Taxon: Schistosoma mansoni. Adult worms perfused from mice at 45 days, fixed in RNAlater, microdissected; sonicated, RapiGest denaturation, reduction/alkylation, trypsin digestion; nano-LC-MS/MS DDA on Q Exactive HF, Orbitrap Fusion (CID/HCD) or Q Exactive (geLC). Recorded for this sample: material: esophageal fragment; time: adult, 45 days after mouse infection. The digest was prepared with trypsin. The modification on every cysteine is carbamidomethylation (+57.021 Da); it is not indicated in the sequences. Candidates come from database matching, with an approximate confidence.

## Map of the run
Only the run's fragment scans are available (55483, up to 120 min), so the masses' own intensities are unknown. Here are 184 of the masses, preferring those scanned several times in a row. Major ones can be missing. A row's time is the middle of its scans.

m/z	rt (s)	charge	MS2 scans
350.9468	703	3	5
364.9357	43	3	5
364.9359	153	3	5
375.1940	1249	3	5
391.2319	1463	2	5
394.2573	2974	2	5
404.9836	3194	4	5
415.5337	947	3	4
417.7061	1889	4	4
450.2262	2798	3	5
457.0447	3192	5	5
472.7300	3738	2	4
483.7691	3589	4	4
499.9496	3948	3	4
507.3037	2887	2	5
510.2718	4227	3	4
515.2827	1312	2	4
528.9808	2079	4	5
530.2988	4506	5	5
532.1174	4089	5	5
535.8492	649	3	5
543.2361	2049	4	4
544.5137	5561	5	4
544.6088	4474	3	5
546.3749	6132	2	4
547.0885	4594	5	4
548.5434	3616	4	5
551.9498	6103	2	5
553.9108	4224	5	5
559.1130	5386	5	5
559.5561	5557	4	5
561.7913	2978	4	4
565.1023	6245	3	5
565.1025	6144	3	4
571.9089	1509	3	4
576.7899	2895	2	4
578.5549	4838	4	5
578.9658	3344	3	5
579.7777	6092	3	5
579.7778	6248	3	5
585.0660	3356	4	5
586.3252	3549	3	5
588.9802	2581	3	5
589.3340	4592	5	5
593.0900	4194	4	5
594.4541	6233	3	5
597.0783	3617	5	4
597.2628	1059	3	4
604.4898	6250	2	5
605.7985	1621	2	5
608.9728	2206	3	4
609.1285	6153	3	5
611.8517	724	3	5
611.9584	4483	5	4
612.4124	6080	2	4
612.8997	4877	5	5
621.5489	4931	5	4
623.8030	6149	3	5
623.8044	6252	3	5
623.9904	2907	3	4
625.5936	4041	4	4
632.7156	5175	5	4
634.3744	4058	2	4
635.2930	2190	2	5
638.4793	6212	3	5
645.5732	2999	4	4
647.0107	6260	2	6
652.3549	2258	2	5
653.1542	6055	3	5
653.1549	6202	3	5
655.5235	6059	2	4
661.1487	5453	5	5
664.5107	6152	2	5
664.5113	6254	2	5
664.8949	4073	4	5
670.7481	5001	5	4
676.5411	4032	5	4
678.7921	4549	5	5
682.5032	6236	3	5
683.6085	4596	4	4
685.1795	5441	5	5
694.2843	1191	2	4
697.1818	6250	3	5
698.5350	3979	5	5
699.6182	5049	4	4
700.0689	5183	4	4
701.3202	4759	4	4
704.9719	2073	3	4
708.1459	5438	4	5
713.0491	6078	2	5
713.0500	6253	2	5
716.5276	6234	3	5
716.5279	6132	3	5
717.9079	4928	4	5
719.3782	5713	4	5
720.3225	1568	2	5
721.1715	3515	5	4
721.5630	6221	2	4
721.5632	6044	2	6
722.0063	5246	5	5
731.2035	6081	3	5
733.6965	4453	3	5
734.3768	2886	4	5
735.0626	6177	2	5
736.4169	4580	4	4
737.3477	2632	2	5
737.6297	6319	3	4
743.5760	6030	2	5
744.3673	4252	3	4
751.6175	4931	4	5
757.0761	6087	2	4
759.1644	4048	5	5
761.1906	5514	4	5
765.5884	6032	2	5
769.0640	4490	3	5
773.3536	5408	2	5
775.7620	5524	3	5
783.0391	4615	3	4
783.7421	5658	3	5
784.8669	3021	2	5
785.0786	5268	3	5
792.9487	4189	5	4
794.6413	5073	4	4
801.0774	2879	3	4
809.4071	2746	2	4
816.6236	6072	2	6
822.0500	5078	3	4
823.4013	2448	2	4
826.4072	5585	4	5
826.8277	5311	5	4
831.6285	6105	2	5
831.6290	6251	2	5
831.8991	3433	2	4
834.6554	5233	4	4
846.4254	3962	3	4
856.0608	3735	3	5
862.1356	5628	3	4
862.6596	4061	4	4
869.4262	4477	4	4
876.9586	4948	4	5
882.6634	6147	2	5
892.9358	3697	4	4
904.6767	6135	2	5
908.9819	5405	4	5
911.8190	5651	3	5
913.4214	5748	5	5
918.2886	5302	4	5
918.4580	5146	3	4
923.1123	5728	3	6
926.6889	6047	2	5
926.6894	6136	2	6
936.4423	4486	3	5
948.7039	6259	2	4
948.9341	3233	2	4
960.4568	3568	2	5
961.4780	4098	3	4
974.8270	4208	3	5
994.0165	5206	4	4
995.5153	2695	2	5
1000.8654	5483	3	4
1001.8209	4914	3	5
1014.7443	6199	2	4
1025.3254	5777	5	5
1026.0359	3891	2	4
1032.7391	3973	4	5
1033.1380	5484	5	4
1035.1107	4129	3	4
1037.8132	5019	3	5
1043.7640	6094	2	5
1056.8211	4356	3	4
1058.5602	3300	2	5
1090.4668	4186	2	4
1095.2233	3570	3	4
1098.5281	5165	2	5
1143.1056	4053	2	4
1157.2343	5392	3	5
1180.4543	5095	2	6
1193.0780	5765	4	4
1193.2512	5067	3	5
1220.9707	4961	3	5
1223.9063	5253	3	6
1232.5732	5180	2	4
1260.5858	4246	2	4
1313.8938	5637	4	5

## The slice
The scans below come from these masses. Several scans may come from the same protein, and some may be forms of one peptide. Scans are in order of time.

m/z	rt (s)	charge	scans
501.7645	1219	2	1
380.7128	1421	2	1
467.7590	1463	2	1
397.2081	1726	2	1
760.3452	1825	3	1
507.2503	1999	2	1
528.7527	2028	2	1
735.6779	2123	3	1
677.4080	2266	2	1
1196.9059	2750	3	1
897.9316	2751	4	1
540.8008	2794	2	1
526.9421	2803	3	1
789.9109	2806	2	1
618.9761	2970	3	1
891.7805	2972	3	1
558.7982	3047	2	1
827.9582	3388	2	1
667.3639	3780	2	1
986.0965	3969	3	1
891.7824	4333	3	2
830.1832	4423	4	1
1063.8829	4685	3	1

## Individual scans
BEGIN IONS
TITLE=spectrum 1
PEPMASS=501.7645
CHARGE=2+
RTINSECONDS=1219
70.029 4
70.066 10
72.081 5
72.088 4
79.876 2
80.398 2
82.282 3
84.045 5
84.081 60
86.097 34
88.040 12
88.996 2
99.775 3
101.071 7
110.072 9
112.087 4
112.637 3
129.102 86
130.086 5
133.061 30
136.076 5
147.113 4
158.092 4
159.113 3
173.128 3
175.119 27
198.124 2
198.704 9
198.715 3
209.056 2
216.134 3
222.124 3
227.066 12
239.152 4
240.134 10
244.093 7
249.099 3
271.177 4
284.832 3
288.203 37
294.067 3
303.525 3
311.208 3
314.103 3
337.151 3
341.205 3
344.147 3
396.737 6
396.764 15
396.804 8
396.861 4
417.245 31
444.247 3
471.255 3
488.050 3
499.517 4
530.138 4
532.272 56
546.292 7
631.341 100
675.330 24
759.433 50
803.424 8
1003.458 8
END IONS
Putative peptide: DQKVDEIR 99%
Protein: Basigin (G4VD39)
Assigned peaks: 72.08 is imm(V), 84.05 is imm(E-H2O), 84.08 is imm(K-NH3), 86.10 is imm(L/I), 88.04 is a1, 101.07 is imm(Q), 112.09 is imm(R-NH3), 158.09 is y1-NH3, 175.12 is y1, 227.07 is b2-NH3, 244.09 is b2, 271.18 is y2-NH3, 288.20 is y2, 344.15 is internal-VDE, 417.25 is y3, 444.25 is y7++, 471.26 is b4, 532.27 is y4, 631.34 is y5, 759.43 is y6

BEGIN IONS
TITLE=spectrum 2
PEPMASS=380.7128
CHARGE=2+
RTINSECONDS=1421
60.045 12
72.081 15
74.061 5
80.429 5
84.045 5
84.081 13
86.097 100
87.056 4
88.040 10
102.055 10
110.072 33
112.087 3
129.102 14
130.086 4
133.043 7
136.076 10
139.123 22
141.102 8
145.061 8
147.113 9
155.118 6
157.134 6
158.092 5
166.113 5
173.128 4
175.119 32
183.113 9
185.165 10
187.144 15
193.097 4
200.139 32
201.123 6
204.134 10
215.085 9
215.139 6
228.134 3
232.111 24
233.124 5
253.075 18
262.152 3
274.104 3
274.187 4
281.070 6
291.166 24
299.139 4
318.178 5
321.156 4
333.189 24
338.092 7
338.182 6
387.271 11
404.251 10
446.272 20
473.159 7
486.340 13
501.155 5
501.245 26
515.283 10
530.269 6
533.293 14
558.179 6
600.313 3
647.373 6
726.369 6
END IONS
Putative peptide: NIEISGK 98%
Protein: Fer-1-related (A0A5K4EP01)
Assigned peaks: 60.05 is imm(S), 84.05 is imm(E-H2O), 84.08 is imm(K-NH3), 86.10 is imm(L/I), 87.06 is a1, 102.06 is imm(E), 129.10 is y1-H2O, 130.09 is y1-NH3, 147.11 is y1, 200.14 is a2, 204.13 is y2, 228.13 is b2, 291.17 is y3, 404.25 is y4, 515.28 is y5-H2O, 533.29 is y5

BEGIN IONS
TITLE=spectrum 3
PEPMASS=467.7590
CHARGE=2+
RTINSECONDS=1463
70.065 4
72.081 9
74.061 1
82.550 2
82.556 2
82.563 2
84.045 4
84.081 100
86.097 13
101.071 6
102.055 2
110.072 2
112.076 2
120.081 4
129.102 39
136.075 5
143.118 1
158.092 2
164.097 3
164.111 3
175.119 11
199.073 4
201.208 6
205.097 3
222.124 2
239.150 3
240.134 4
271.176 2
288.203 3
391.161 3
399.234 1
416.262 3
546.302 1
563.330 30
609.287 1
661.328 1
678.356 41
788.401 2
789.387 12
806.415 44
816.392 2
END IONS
Putative peptide: KQDFQIR 99%
Protein: Fer-1-related (A0A5K4EP01)
Assigned peaks: 84.05 is imm(Q-NH3), 84.08 is imm(K-NH3), 86.10 is imm(L/I), 101.07 is imm(Q), 120.08 is imm(F), 158.09 is y1-NH3, 175.12 is y1, 239.15 is b2-H2O, 240.13 is b2-NH3, 271.18 is y2-NH3, 288.20 is y2, 391.16 is internal-QDF, 399.23 is y3-NH3, 416.26 is y3, 546.30 is y4-NH3, 563.33 is y4, 661.33 is y5-NH3, 678.36 is y5, 788.40 is y6-H2O, 789.39 is y6-NH3, 806.42 is y6

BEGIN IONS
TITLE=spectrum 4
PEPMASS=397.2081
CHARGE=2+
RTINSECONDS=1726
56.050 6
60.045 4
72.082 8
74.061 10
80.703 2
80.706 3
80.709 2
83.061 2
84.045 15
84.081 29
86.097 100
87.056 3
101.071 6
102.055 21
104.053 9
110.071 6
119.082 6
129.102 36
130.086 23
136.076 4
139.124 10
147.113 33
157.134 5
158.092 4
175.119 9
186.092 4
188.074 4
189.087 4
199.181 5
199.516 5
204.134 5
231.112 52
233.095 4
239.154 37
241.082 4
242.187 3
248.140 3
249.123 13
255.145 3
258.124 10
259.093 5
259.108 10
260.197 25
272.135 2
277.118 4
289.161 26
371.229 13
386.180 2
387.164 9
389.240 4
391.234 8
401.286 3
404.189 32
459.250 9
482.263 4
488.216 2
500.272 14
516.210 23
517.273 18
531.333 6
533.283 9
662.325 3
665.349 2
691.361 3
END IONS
Putative peptide: KGCGMIK 30%; none of these 70%
Protein: Putative monocarboxylate transporter (A0A3Q0KM76), if the peptide is right
Assigned peaks: 84.08 is imm(K-NH3), 86.10 is imm(L/I), 104.05 is imm(M), 129.10 is y1-H2O, 130.09 is y1-NH3, 147.11 is y1, 242.19 is y2-H2O, 260.20 is y2, 391.23 is y3, 516.21 is b5-H2O

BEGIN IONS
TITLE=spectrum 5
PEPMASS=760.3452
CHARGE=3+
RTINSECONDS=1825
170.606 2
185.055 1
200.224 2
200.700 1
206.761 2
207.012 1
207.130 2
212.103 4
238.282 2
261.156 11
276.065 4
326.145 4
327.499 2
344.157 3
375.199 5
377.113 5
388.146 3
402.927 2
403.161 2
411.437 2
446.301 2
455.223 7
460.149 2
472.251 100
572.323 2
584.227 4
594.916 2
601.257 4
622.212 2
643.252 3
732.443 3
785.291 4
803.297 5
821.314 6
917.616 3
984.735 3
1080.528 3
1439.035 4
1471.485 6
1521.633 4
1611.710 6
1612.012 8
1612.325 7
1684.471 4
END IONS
Putative peptide: CDTTSGAGAVSGQDNVSTVPNNK 90%
Protein: Basigin (G4VD39)
Assigned peaks: 212.10 is internal-PN, 261.16 is y2, 276.07 is b2, 326.15 is internal-PNN, 375.20 is y3, 377.11 is b3, 388.15 is internal-SGQD, 455.22 is y4-NH3, 460.15 is b4-H2O, 472.25 is y4, 622.21 is b6, 803.30 is b9-H2O, 821.31 is b9

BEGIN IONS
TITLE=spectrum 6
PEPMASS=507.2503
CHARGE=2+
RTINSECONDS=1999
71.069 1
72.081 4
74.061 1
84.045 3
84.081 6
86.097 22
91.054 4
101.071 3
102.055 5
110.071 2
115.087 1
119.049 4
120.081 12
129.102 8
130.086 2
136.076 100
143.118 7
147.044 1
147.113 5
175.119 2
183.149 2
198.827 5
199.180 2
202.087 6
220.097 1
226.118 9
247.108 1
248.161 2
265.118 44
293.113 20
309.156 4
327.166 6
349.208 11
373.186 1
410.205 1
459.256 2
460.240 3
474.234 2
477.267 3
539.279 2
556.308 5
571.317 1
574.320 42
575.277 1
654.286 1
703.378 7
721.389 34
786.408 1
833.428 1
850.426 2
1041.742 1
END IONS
Putative peptide: YEFPQTTK 99%
Protein: Fer-1-related (A0A5K4EP01)
Assigned peaks: 74.06 is imm(T), 84.05 is imm(E-H2O), 84.08 is imm(K-NH3), 101.07 is imm(Q), 102.06 is imm(E), 120.08 is imm(F), 129.10 is y1-H2O, 130.09 is y1-NH3, 136.08 is imm(Y), 147.11 is y1, 226.12 is internal-PQ, 248.16 is y2, 265.12 is a2, 293.11 is b2, 309.16 is internal-PQT-H2O, 327.17 is internal-PQT, 349.21 is y3, 373.19 is internal-FPQ, 459.26 is y4-H2O, 460.24 is y4-NH3, 474.23 is internal-FPQT, 477.27 is y4, 556.31 is y5-H2O, 574.32 is y5, 703.38 is y6-H2O, 721.39 is y6, 850.43 is y7

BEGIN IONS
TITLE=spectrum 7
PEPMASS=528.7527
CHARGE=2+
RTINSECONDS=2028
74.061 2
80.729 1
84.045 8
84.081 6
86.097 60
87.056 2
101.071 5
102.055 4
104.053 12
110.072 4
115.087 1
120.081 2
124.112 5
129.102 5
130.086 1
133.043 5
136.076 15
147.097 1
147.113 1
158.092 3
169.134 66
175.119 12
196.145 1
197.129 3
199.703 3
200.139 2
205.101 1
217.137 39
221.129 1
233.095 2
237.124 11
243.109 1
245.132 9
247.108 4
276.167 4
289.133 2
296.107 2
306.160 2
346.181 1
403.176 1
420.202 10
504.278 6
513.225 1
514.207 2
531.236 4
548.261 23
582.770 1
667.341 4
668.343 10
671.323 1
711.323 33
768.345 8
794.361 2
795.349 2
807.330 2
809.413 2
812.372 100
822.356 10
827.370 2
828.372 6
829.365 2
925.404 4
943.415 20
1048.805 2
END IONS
Putative peptide: LMTYQNMR 99%
Protein: Ferritin-1 heavy chain (SCM-1, P25319)
Assigned peaks: 74.06 is imm(T), 84.05 is imm(Q-NH3), 86.10 is imm(L/I), 87.06 is imm(N), 101.07 is imm(Q), 104.05 is imm(M), 136.08 is imm(Y), 158.09 is y1-NH3, 175.12 is y1, 205.10 is internal-MT-CO, 217.14 is a2, 233.10 is internal-MT, 243.11 is internal-QN, 245.13 is b2, 289.13 is y2-NH3, 306.16 is y2, 346.18 is b3, 403.18 is y3-NH3, 420.20 is y3, 531.24 is y4-NH3, 548.26 is y4, 711.32 is y5, 794.36 is y6-H2O, 795.35 is y6-NH3, 812.37 is y6, 925.40 is y7-H2O, 943.42 is y7

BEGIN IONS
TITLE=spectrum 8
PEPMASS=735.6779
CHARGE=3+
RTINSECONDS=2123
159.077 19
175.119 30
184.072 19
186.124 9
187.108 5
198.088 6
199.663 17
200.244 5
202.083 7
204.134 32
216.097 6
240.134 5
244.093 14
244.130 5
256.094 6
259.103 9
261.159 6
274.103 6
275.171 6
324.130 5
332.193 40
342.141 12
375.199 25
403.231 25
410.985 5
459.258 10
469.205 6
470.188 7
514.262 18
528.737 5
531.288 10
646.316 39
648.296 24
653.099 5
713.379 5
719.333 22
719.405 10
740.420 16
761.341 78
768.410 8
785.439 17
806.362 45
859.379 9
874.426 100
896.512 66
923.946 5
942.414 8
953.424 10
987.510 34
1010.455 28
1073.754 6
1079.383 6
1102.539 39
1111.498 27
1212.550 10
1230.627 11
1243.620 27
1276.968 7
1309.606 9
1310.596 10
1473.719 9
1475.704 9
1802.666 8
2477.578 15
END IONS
Putative peptide: GSGGTGTDVNEKDILDDQAGAGK 99%
Protein: Fer-1-related (A0A5K4EP01)
Assigned peaks: 159.08 is internal-GT, 184.07 is b3-H2O, 186.12 is y2-H2O, 187.11 is y2-NH3, 198.09 is internal-GGT-H2O, 202.08 is b3, 204.13 is y2, 216.10 is internal-GGT, 244.09 is internal-NE, 244.13 is internal-KD, 256.09 is internal-GTD-H2O, 259.10 is b4, 274.10 is internal-GTD, 275.17 is y3, 332.19 is y4, 342.14 is b5-H2O, 403.23 is y5, 514.26 is y6-NH3, 531.29 is y6, 646.32 is y7, 761.34 is y8, 874.43 is y9, 987.51 is y10, 1102.54 is y11, 1230.63 is y12, 1473.72 is y14

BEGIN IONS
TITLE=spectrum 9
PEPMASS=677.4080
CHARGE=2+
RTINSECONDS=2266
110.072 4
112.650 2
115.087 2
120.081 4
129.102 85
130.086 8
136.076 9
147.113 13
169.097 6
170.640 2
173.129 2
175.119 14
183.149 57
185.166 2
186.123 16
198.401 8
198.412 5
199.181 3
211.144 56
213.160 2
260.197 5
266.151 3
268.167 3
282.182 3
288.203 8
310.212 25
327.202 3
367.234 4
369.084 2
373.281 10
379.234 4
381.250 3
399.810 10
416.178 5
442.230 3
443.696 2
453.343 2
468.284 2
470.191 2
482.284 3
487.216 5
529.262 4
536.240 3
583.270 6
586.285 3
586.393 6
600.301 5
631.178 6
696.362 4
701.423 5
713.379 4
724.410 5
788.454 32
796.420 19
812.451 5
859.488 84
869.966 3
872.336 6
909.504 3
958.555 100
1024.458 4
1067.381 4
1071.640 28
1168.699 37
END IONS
Putative peptide: GKPLVASDNVLIK 99%
Protein: Fer-1-related (A0A5K4EP01)
Assigned peaks: 129.10 is y1-H2O, 130.09 is y1-NH3, 147.11 is y1, 169.10 is b2-NH3, 183.15 is internal-PL-CO, 185.17 is internal-LV-CO, 186.12 is b2, 211.14 is internal-PL, 213.16 is internal-LV, 260.20 is y2, 266.15 is b3-NH3, 310.21 is internal-PLV, 327.20 is b7++, 373.28 is y3, 379.23 is b4-NH3, 381.25 is internal-PLVA, 416.18 is internal-SDNV, 442.23 is internal-DNVL, 468.28 is internal-PLVAS, 586.39 is y5, 701.42 is y6, 788.45 is y7, 859.49 is y8, 958.56 is y9, 1071.64 is y10, 1168.70 is y11

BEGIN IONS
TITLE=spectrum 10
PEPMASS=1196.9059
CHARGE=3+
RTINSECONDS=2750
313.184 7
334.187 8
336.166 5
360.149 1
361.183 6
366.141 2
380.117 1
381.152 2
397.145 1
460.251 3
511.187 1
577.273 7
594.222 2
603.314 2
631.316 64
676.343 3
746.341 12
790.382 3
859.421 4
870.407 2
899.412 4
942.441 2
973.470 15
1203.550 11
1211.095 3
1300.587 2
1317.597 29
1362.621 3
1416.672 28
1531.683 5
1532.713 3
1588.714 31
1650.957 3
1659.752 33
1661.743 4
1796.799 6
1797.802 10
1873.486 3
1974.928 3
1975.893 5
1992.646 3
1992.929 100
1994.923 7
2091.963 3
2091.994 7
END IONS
Putative peptide: IQANNNNTGQNNLTVPVHAGDVNTENLDGNVEGR 99%
Protein: Basigin (G4VD39)
Assigned peaks: 313.18 is b3, 334.19 is internal-PVH, 361.18 is y3, 381.15 is internal-HAGD, 460.25 is y4, 577.27 is internal-PVHAGD, 631.32 is y6, 746.34 is y7, 859.42 is y8, 870.41 is b8, 973.47 is y9, 1203.55 is y11, 1300.59 is y12-NH3, 1317.60 is y12, 1416.67 is y13, 1531.68 is y14, 1588.71 is y15, 1659.75 is y16, 1796.80 is y17, 1797.80 is y17 isotope, 1974.93 is y19-H2O, 1975.89 is y19-NH3, 1992.93 is y19, 2091.99 is y20

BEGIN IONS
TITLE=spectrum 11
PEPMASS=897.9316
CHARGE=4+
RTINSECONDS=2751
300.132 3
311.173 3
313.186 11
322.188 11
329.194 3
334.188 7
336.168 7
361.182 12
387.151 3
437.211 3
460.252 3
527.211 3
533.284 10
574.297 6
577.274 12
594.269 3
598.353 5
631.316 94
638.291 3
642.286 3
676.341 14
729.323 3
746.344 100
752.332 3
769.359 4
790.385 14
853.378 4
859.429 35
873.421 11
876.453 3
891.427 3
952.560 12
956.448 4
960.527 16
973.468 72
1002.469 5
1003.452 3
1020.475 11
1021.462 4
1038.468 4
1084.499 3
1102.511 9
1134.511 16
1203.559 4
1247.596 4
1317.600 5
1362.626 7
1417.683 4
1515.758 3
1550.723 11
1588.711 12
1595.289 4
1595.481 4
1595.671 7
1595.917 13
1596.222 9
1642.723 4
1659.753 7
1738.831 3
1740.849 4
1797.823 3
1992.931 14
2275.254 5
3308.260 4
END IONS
The same neutral mass as scan 10, in a different charge state and at about the same time. The peaks in common include scan 10's y7, y8, y9, y11, y12, y15, y16 and y19.
Putative peptide: IQANNNNTGQNNLTVPVHAGDVNTENLDGNVEGR 90%
Protein: Basigin (G4VD39)
Assigned peaks: 300.13 is internal-ANN, 313.19 is b3, 334.19 is internal-PVH, 361.18 is y3, 460.25 is y4, 574.30 is y5, 577.27 is internal-PVHAGD, 631.32 is y6, 638.29 is b6-NH3, 729.32 is y7-NH3, 746.34 is y7, 752.33 is b7-NH3, 769.36 is b7, 853.38 is b8-NH3, 859.43 is y8, 956.45 is y9-NH3, 973.47 is y9, 1038.47 is b10-NH3, 1084.50 is y10-H2O, 1102.51 is y10, 1203.56 is y11, 1317.60 is y12, 1588.71 is y15, 1642.72 is y16-NH3, 1659.75 is y16, 1992.93 is y19

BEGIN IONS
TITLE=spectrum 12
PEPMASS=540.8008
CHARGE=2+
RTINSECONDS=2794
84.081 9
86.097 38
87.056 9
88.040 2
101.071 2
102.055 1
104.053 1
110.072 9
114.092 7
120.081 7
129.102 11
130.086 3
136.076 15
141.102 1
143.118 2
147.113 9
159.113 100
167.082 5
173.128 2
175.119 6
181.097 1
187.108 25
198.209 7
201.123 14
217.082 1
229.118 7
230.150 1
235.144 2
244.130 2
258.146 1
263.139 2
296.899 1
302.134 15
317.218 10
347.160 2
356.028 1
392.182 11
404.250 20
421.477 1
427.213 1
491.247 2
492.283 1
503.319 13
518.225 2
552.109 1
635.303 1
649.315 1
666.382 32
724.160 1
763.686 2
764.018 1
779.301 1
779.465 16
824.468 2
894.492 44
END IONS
Putative peptide: SVDIYVSGLK 99%
Protein: NADH dehydrogenase [ubiquinone] 1 alpha subcomplex subunit 7 (C4Q2F9)
Assigned peaks: 84.08 is imm(K-NH3), 86.10 is imm(L/I), 88.04 is imm(D), 129.10 is y1-H2O, 130.09 is y1-NH3, 136.08 is imm(Y), 147.11 is y1, 159.11 is a2, 187.11 is b2, 201.12 is internal-DI-CO, 229.12 is internal-DI, 235.14 is internal-YV-CO, 244.13 is internal-VSG, 258.15 is internal-SGL, 263.14 is internal-YV, 302.13 is b3, 317.22 is y3, 392.18 is internal-DIY, 404.25 is y4, 491.25 is internal-VDIY, 503.32 is y5, 666.38 is y6, 779.47 is y7, 894.49 is y8

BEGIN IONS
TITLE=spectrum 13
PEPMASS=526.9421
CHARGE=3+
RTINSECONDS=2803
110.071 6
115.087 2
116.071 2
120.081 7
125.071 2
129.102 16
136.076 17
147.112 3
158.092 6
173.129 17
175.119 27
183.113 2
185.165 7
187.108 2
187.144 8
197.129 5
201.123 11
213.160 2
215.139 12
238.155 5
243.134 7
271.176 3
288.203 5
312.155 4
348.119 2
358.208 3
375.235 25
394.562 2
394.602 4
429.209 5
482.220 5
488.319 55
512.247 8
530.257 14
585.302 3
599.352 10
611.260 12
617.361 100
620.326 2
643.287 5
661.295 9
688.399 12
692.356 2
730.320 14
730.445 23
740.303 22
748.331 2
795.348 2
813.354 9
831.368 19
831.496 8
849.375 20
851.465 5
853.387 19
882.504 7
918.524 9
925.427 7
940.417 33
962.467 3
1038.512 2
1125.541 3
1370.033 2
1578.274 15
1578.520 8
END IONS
Putative peptide: KGQDTMSTIELSLR 99%
Protein: Fer-1-related (A0A5K4EP01)
Assigned peaks: 158.09 is y1-NH3, 175.12 is y1, 187.14 is internal-TI-CO, 197.13 is internal-TI-H2O, 215.14 is internal-TI, 243.13 is internal-IE, 271.18 is y2-NH3, 288.20 is y2, 348.12 is internal-DTM, 358.21 is y3-NH3, 375.24 is y3, 429.21 is b4, 488.32 is y4, 512.25 is b5-H2O, 530.26 is b5, 599.35 is y5-H2O, 617.36 is y5, 643.29 is b6-H2O, 661.30 is b6, 730.32 is b7-H2O, 730.45 is y6, 748.33 is b7, 831.37 is b8-H2O, 831.50 is y7, 849.38 is b8, 918.52 is y8, 962.47 is b9
Likely also present: ISIEEFCR, charge 2, m/z 527.26; its peaks: 201.12 is b2, 482.22 is y3, 611.26 is y4, 740.30 is y5, 853.39 is y6, 940.42 is y7

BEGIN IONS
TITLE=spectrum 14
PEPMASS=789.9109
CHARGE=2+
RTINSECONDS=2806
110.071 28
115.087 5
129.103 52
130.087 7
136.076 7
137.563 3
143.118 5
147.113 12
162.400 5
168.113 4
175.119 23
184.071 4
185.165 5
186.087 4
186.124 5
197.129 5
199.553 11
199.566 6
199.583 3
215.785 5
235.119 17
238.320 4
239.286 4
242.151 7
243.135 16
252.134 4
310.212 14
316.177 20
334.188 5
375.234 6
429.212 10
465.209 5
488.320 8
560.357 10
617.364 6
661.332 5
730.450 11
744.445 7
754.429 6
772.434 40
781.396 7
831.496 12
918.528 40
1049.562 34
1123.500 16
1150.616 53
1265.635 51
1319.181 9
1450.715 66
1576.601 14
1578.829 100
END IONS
Same neutral mass as scan 13, at another charge and at about the same time. Shared peaks include that scan's b4, y1, y3, y4, y5, y6, y7 and y8.
Putative peptide: KGQDTMSTIELSLR 99%
Protein: Fer-1-related (A0A5K4EP01)
Assigned peaks: 168.11 is b2-H2O, 175.12 is y1, 186.09 is internal-GQ, 186.12 is b2, 243.14 is internal-IE, 375.23 is y3, 429.21 is b4, 488.32 is y4, 617.36 is y5, 730.45 is y6, 781.40 is parent-NH3++, 831.50 is y7, 918.53 is y8, 1049.56 is y9, 1150.62 is y10, 1265.64 is y11, 1450.72 is y13

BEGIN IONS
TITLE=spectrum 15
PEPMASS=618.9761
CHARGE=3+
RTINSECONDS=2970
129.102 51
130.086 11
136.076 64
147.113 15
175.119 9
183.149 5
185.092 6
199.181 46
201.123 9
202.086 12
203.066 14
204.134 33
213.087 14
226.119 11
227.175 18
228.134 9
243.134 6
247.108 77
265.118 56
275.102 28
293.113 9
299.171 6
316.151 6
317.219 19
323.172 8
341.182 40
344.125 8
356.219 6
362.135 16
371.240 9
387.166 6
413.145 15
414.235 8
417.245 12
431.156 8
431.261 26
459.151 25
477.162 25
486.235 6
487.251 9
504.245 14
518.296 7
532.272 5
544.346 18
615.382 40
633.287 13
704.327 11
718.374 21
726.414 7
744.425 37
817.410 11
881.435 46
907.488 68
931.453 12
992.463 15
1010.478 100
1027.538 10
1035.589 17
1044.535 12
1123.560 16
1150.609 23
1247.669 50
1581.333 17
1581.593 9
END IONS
Putative peptide: EYSDLPDKYEALNLGK 99%
Protein: Fer-1-related (A0A5K4EP01)
Assigned peaks: 129.10 is y1-H2O, 130.09 is y1-NH3, 136.08 is imm(Y), 147.11 is y1, 185.09 is internal-PD-CO, 203.07 is internal-SD, 204.13 is y2, 213.09 is internal-PD, 228.13 is internal-LN, 265.12 is a2, 275.10 is b2-H2O, 293.11 is b2, 299.17 is internal-ALN, 316.15 is internal-SDL, 317.22 is y3, 341.18 is internal-PDK, 362.14 is b3-H2O, 414.24 is y4-NH3, 431.26 is y4, 477.16 is b4-H2O, 504.25 is internal-PDKY, 518.30 is y9++, 544.35 is y5, 615.38 is y6, 633.29 is internal-PDKYE, 704.33 is internal-PDKYEA, 726.41 is y7-H2O, 744.43 is y7, 907.49 is y8, 1035.59 is y9, 1150.61 is y10, 1247.67 is y11

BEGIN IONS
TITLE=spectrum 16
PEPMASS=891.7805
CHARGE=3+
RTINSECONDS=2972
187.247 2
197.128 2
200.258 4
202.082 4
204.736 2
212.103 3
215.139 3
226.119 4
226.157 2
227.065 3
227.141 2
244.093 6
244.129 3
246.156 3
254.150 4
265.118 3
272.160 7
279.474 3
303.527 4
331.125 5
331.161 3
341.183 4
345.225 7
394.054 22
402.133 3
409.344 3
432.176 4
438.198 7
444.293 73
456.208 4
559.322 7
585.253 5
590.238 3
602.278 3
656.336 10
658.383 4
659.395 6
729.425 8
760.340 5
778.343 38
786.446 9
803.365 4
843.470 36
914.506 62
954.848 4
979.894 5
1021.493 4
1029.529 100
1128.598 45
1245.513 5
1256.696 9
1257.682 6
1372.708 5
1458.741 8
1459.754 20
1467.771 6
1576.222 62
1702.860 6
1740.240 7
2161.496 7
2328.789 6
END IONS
Putative peptide: GLTSNEIEQGSVSDKVDAGGAVDVGLR 99%
Protein: Fer-1-related (A0A5K4EP01)
Assigned peaks: 197.13 is internal-LT-H2O, 202.08 is internal-SN, 215.14 is internal-LT, 244.09 is internal-NE, 244.13 is internal-DK, 254.15 is b3-H2O, 272.16 is b3, 331.13 is internal-SNE, 331.16 is internal-SDK, 341.18 is b4-H2O, 345.23 is y3, 432.18 is internal-TSNE, 444.29 is y4, 456.21 is b5-NH3, 559.32 is y5, 585.25 is b6-NH3, 602.28 is b6, 658.38 is y6, 729.43 is y7, 786.45 is y8, 843.47 is y9, 914.51 is y10, 1029.53 is y11, 1128.60 is y12, 1256.70 is y13

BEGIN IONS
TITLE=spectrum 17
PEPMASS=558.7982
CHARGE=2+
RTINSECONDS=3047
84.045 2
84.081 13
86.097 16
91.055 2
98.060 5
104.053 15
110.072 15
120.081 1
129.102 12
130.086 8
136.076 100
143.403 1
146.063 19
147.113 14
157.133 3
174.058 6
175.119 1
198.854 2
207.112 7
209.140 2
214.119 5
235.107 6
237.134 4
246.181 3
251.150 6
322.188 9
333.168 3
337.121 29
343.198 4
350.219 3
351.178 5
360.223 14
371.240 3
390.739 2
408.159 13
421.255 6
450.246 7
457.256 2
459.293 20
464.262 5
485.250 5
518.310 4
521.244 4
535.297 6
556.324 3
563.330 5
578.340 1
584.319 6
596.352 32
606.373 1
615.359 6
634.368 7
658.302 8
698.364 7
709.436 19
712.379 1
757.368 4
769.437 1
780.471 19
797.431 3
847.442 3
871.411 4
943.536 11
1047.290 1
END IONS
Putative peptide: [+42.0106]-MYALHVNVK 99%
Protein: Fer-1-related (A0A5K4EP01)
Assigned peaks: 84.08 is imm(K-NH3), 86.10 is imm(L/I), 104.05 is imm(M), 110.07 is imm(H), 129.10 is y1-H2O, 130.09 is y1-NH3, 136.08 is imm(Y), 146.06 is a1, 147.11 is y1, 174.06 is b1, 207.11 is internal-YA-CO, 209.14 is internal-HV-CO, 214.12 is internal-VN, 235.11 is internal-YA, 237.13 is internal-HV, 246.18 is y2, 251.15 is internal-LH, 322.19 is internal-ALH, 337.12 is b2, 343.20 is y3-NH3, 350.22 is internal-LHV, 351.18 is internal-HVN, 360.22 is y3, 390.74 is y7++, 408.16 is b3, 421.26 is internal-ALHV, 450.25 is internal-HVNV, 459.29 is y4, 464.26 is internal-LHVN, 485.25 is internal-YALH, 521.24 is b4, 596.35 is y5, 658.30 is b5, 709.44 is y6, 757.37 is b6, 780.47 is y7, 871.41 is b7, 943.54 is y8

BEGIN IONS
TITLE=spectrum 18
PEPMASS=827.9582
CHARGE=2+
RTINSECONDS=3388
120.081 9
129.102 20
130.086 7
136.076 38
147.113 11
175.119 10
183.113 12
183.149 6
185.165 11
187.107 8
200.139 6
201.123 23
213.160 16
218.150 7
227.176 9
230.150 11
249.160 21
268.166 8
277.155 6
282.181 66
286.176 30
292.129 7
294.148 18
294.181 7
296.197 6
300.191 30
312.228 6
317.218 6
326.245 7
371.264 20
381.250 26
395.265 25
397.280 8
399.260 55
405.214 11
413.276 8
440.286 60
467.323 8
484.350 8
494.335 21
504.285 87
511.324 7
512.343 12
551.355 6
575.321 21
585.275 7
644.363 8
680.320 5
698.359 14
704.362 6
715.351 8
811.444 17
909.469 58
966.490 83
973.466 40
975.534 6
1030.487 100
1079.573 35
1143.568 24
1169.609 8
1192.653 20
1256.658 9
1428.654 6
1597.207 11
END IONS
Putative peptide: ISVVILGPGDEAPIM[+15.9949]K 99%
Protein: Fer-1-related (A0A5K4EP01)
Assigned peaks: 129.10 is y1-H2O, 130.09 is y1-NH3, 147.11 is y1, 183.11 is b2-H2O, 185.17 is internal-VI-CO, 187.11 is internal-SV, 201.12 is b2, 213.16 is internal-VI, 227.18 is internal-IL, 230.15 is y2-CH4SO, 268.17 is internal-LGP, 282.18 is b3-H2O, 286.18 is internal-SVV, 294.15 is y2, 300.19 is b3, 312.23 is internal-VVI, 326.25 is internal-VIL, 371.26 is a4, 381.25 is b4-H2O, 399.26 is b4, 440.29 is y4-CH4SO, 484.35 is a5, 494.34 is b5-H2O, 504.29 is y4, 511.32 is y5-CH4SO, 512.34 is b5, 575.32 is y5, 704.36 is y6, 909.47 is y9-CH4SO, 966.49 is y10-CH4SO, 973.47 is y9, 1030.49 is y10, 1079.57 is y11-CH4SO, 1143.57 is y11, 1192.65 is y12-CH4SO, 1256.66 is y12

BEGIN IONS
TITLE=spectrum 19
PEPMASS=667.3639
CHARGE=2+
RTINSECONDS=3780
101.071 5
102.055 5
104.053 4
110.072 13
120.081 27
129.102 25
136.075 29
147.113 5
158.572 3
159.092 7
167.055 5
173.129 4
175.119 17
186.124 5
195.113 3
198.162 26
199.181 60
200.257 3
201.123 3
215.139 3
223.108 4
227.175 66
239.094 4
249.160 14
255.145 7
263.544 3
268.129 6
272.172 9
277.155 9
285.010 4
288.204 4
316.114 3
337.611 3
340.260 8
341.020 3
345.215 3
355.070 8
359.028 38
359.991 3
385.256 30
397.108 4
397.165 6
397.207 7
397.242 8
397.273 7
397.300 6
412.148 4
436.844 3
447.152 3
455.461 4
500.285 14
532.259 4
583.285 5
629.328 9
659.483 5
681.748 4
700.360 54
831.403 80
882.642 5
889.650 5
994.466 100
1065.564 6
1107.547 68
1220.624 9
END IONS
Putative peptide: ILLYMAEDLPR 99%
Protein: Fer-1-related (A0A5K4EP01)
Assigned peaks: 102.06 is imm(E), 104.05 is imm(M), 136.08 is imm(Y), 175.12 is y1, 199.18 is a2, 227.18 is b2, 249.16 is internal-LY-CO, 255.15 is y2-NH3, 272.17 is y2, 277.16 is internal-LY, 316.11 is internal-AED, 340.26 is b3, 385.26 is y3, 447.15 is internal-MAED, 500.29 is y4, 629.33 is y5, 700.36 is y6, 831.40 is y7, 994.47 is y8, 1107.55 is y9, 1220.62 is y10

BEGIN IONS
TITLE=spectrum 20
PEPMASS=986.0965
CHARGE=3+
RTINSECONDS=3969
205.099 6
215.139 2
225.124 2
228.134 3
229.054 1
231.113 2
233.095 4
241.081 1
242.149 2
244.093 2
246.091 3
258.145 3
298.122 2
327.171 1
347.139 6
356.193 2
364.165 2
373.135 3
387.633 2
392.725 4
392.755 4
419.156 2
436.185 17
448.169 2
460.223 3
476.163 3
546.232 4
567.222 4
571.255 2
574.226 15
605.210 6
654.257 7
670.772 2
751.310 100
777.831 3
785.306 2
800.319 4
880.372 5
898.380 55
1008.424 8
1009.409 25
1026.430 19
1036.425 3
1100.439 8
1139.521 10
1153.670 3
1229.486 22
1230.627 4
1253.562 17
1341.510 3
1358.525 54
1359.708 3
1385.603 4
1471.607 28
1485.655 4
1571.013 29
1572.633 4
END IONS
Putative peptide: YGTDHPEWNEEITMNIQFPSMCEK 90%
Protein: Fer-1-related (A0A5K4EP01)
Assigned peaks: 205.10 is internal-TM-CO, 215.14 is internal-IT, 228.13 is internal-NI, 233.10 is internal-TM, 242.15 is internal-IQ, 244.09 is internal-NE, 246.09 is internal-MN, 258.15 is y2-H2O, 347.14 is internal-TMN, 356.19 is internal-NIQ, 373.14 is internal-NEE, 419.16 is b4-H2O, 436.19 is y3, 460.22 is internal-ITMN, 476.16 is internal-PSMC, 546.23 is a5, 567.22 is y4, 574.23 is b5, 654.26 is y5, 751.31 is y6, 777.83 is b13-H2O++, 785.31 is internal-PEWNEE, 800.32 is b7, 880.37 is y7-H2O, 898.38 is y7, 1008.42 is y8-H2O, 1009.41 is y8-NH3, 1026.43 is y8, 1100.44 is b9, 1139.52 is y9, 1229.49 is b10, 1253.56 is y10, 1341.51 is b11-NH3, 1358.53 is b11, 1471.61 is b12, 1485.66 is y12

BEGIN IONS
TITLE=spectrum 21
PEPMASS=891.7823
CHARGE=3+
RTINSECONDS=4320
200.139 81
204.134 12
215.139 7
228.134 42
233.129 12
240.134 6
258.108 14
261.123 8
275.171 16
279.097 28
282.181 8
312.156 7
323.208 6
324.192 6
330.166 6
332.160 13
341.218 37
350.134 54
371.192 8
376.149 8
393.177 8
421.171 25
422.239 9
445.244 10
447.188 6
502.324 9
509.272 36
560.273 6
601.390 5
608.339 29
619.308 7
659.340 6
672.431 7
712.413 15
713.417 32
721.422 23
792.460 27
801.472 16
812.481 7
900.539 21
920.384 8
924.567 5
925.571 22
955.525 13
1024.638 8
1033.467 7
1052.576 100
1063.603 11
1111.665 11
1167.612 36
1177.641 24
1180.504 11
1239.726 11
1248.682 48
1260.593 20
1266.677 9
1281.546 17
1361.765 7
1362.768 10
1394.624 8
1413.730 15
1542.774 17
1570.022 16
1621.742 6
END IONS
Putative peptide: NLLTTSDEEKEFVDPYALVSFAGK 99%
Protein: Fer-1-related (A0A5K4EP01)
Assigned peaks: 200.14 is a2, 204.13 is y2, 215.14 is internal-LT, 228.13 is b2, 233.13 is internal-PY-CO, 261.12 is internal-PY, 275.17 is y3, 312.16 is internal-VDP, 323.21 is b3-H2O, 324.19 is b3-NH3, 332.16 is internal-PYA, 341.22 is b3, 376.15 is internal-DPY, 422.24 is y4, 445.24 is internal-PYAL, 447.19 is internal-DPYA, 509.27 is y5, 608.34 is y6, 721.42 is y7, 792.46 is y8, 955.53 is y9, 1052.58 is y10, 1167.61 is y11, 1260.59 is b11, 1266.68 is y12, 1413.73 is y13, 1542.77 is y14

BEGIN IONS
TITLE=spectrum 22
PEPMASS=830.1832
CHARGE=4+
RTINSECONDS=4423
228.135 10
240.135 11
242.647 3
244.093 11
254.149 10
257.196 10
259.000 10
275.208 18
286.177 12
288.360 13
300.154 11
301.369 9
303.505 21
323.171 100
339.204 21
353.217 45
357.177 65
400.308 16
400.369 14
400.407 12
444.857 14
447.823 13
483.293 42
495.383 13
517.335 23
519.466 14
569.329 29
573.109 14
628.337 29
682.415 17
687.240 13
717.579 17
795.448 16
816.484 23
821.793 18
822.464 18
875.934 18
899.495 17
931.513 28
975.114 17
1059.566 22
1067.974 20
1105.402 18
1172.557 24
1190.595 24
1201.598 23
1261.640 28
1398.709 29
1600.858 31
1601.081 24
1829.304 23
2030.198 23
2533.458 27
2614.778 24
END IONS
Putative peptide: IVLQDISAPPQLSWNSGLHAMQDALDLEKK 90%
Protein: Ferritin-1 heavy chain (SCM-1, P25319)
Assigned peaks: 257.20 is y2-H2O, 275.21 is y2, 300.15 is internal-DAL, 323.17 is internal-PPQ, 339.20 is internal-PQL, 357.18 is internal-LQD, 517.34 is y4, 569.33 is b5, 682.42 is b6, 816.48 is y7, 822.46 is b8-H2O, 931.51 is y8, 1059.57 is y9, 1190.60 is y10, 1261.64 is y11, 1398.71 is y12

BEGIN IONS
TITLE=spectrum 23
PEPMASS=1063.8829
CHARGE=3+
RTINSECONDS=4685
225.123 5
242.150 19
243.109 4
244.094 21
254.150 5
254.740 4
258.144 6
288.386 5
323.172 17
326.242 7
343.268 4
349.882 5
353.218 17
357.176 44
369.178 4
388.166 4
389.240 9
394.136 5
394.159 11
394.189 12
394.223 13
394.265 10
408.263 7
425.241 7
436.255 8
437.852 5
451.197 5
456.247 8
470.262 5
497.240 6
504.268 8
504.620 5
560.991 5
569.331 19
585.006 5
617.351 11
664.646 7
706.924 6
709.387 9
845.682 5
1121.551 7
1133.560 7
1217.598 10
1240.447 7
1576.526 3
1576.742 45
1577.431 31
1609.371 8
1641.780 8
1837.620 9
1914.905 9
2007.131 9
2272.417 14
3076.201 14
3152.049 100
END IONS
Putative peptide: IVLQDISAPPQLSWNSGLHAMQDALDLEK 90%
Protein: Ferritin-1 heavy chain (SCM-1, P25319)
Assigned peaks: 258.14 is y2-H2O, 326.24 is b3, 389.24 is y3, 504.27 is y4, 569.33 is b5, 617.35 is y5, 1133.56 is y10, 1641.78 is y15, 1914.91 is y17

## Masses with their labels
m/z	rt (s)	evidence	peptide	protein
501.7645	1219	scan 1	DQKVDEIR	Basigin (G4VD39)
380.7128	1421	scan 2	NIEISGK	Fer-1-related (A0A5K4EP01)
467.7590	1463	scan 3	KQDFQIR	Fer-1-related (A0A5K4EP01)
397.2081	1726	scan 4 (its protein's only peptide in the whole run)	KGCGMIK (only a guess)	Putative monocarboxylate transporter (A0A3Q0KM76), if the peptide is right (rests on one peptide)
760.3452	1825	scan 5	CDTTSGAGAVSGQDNVSTVPNNK	Basigin (G4VD39)
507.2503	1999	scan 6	YEFPQTTK	Fer-1-related (A0A5K4EP01)
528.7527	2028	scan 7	LMTYQNMR	SCM-1
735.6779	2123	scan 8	GSGGTGTDVNEKDILDDQAGAGK	Fer-1-related (A0A5K4EP01)
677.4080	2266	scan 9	GKPLVASDNVLIK	Fer-1-related (A0A5K4EP01)
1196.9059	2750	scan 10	IQANNNNTGQNNLTVPVHAGDVNTENLDGNVEGR	Basigin (G4VD39)
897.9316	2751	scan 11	IQANNNNTGQNNLTVPVHAGDVNTENLDGNVEGR	Basigin (G4VD39)
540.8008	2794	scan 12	SVDIYVSGLK	NADH dehydrogenase [ubiquinone] 1 alpha subcomplex subunit 7 (C4Q2F9)
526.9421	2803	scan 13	KGQDTMSTIELSLR	Fer-1-related (A0A5K4EP01)
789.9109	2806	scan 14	KGQDTMSTIELSLR	Fer-1-related (A0A5K4EP01)
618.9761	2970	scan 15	EYSDLPDKYEALNLGK	Fer-1-related (A0A5K4EP01)
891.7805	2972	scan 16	GLTSNEIEQGSVSDKVDAGGAVDVGLR	Fer-1-related (A0A5K4EP01)
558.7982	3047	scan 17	[+42.0106]-MYALHVNVK	Fer-1-related (A0A5K4EP01)
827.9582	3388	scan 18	ISVVILGPGDEAPIM[+15.9949]K	Fer-1-related (A0A5K4EP01)
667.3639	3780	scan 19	ILLYMAEDLPR	Fer-1-related (A0A5K4EP01)
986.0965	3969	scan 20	YGTDHPEWNEEITMNIQFPSMCEK	Fer-1-related (A0A5K4EP01)
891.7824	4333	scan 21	NLLTTSDEEKEFVDPYALVSFAGK	Fer-1-related (A0A5K4EP01)
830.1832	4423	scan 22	IVLQDISAPPQLSWNSGLHAMQDALDLEKK	SCM-1
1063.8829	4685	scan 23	IVLQDISAPPQLSWNSGLHAMQDALDLEK	SCM-1

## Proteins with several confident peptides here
- Scans 1, 5, 10 and 11: 3 peptides of Basigin (G4VD39). These scans cover residues 302-366 of its 372 residues.
- Scans 2, 3, 6, 8, 9, 13, 14, 15, 16, 17, 18, 19, 20 and 21: 13 peptides of Fer-1-related (A0A5K4EP01). These scans cover residues 1-9, 16-22, 59-71, 111-182, 200-206, 323-338, 367-377, 388-411, 419-442 and 519-534 of its 2083 residues.
- Scans 7, 22 and 23: 3 peptides of Ferritin-1 heavy chain (SCM-1, P25319). These scans cover residues 65-72 and 76-105 of its 173 residues.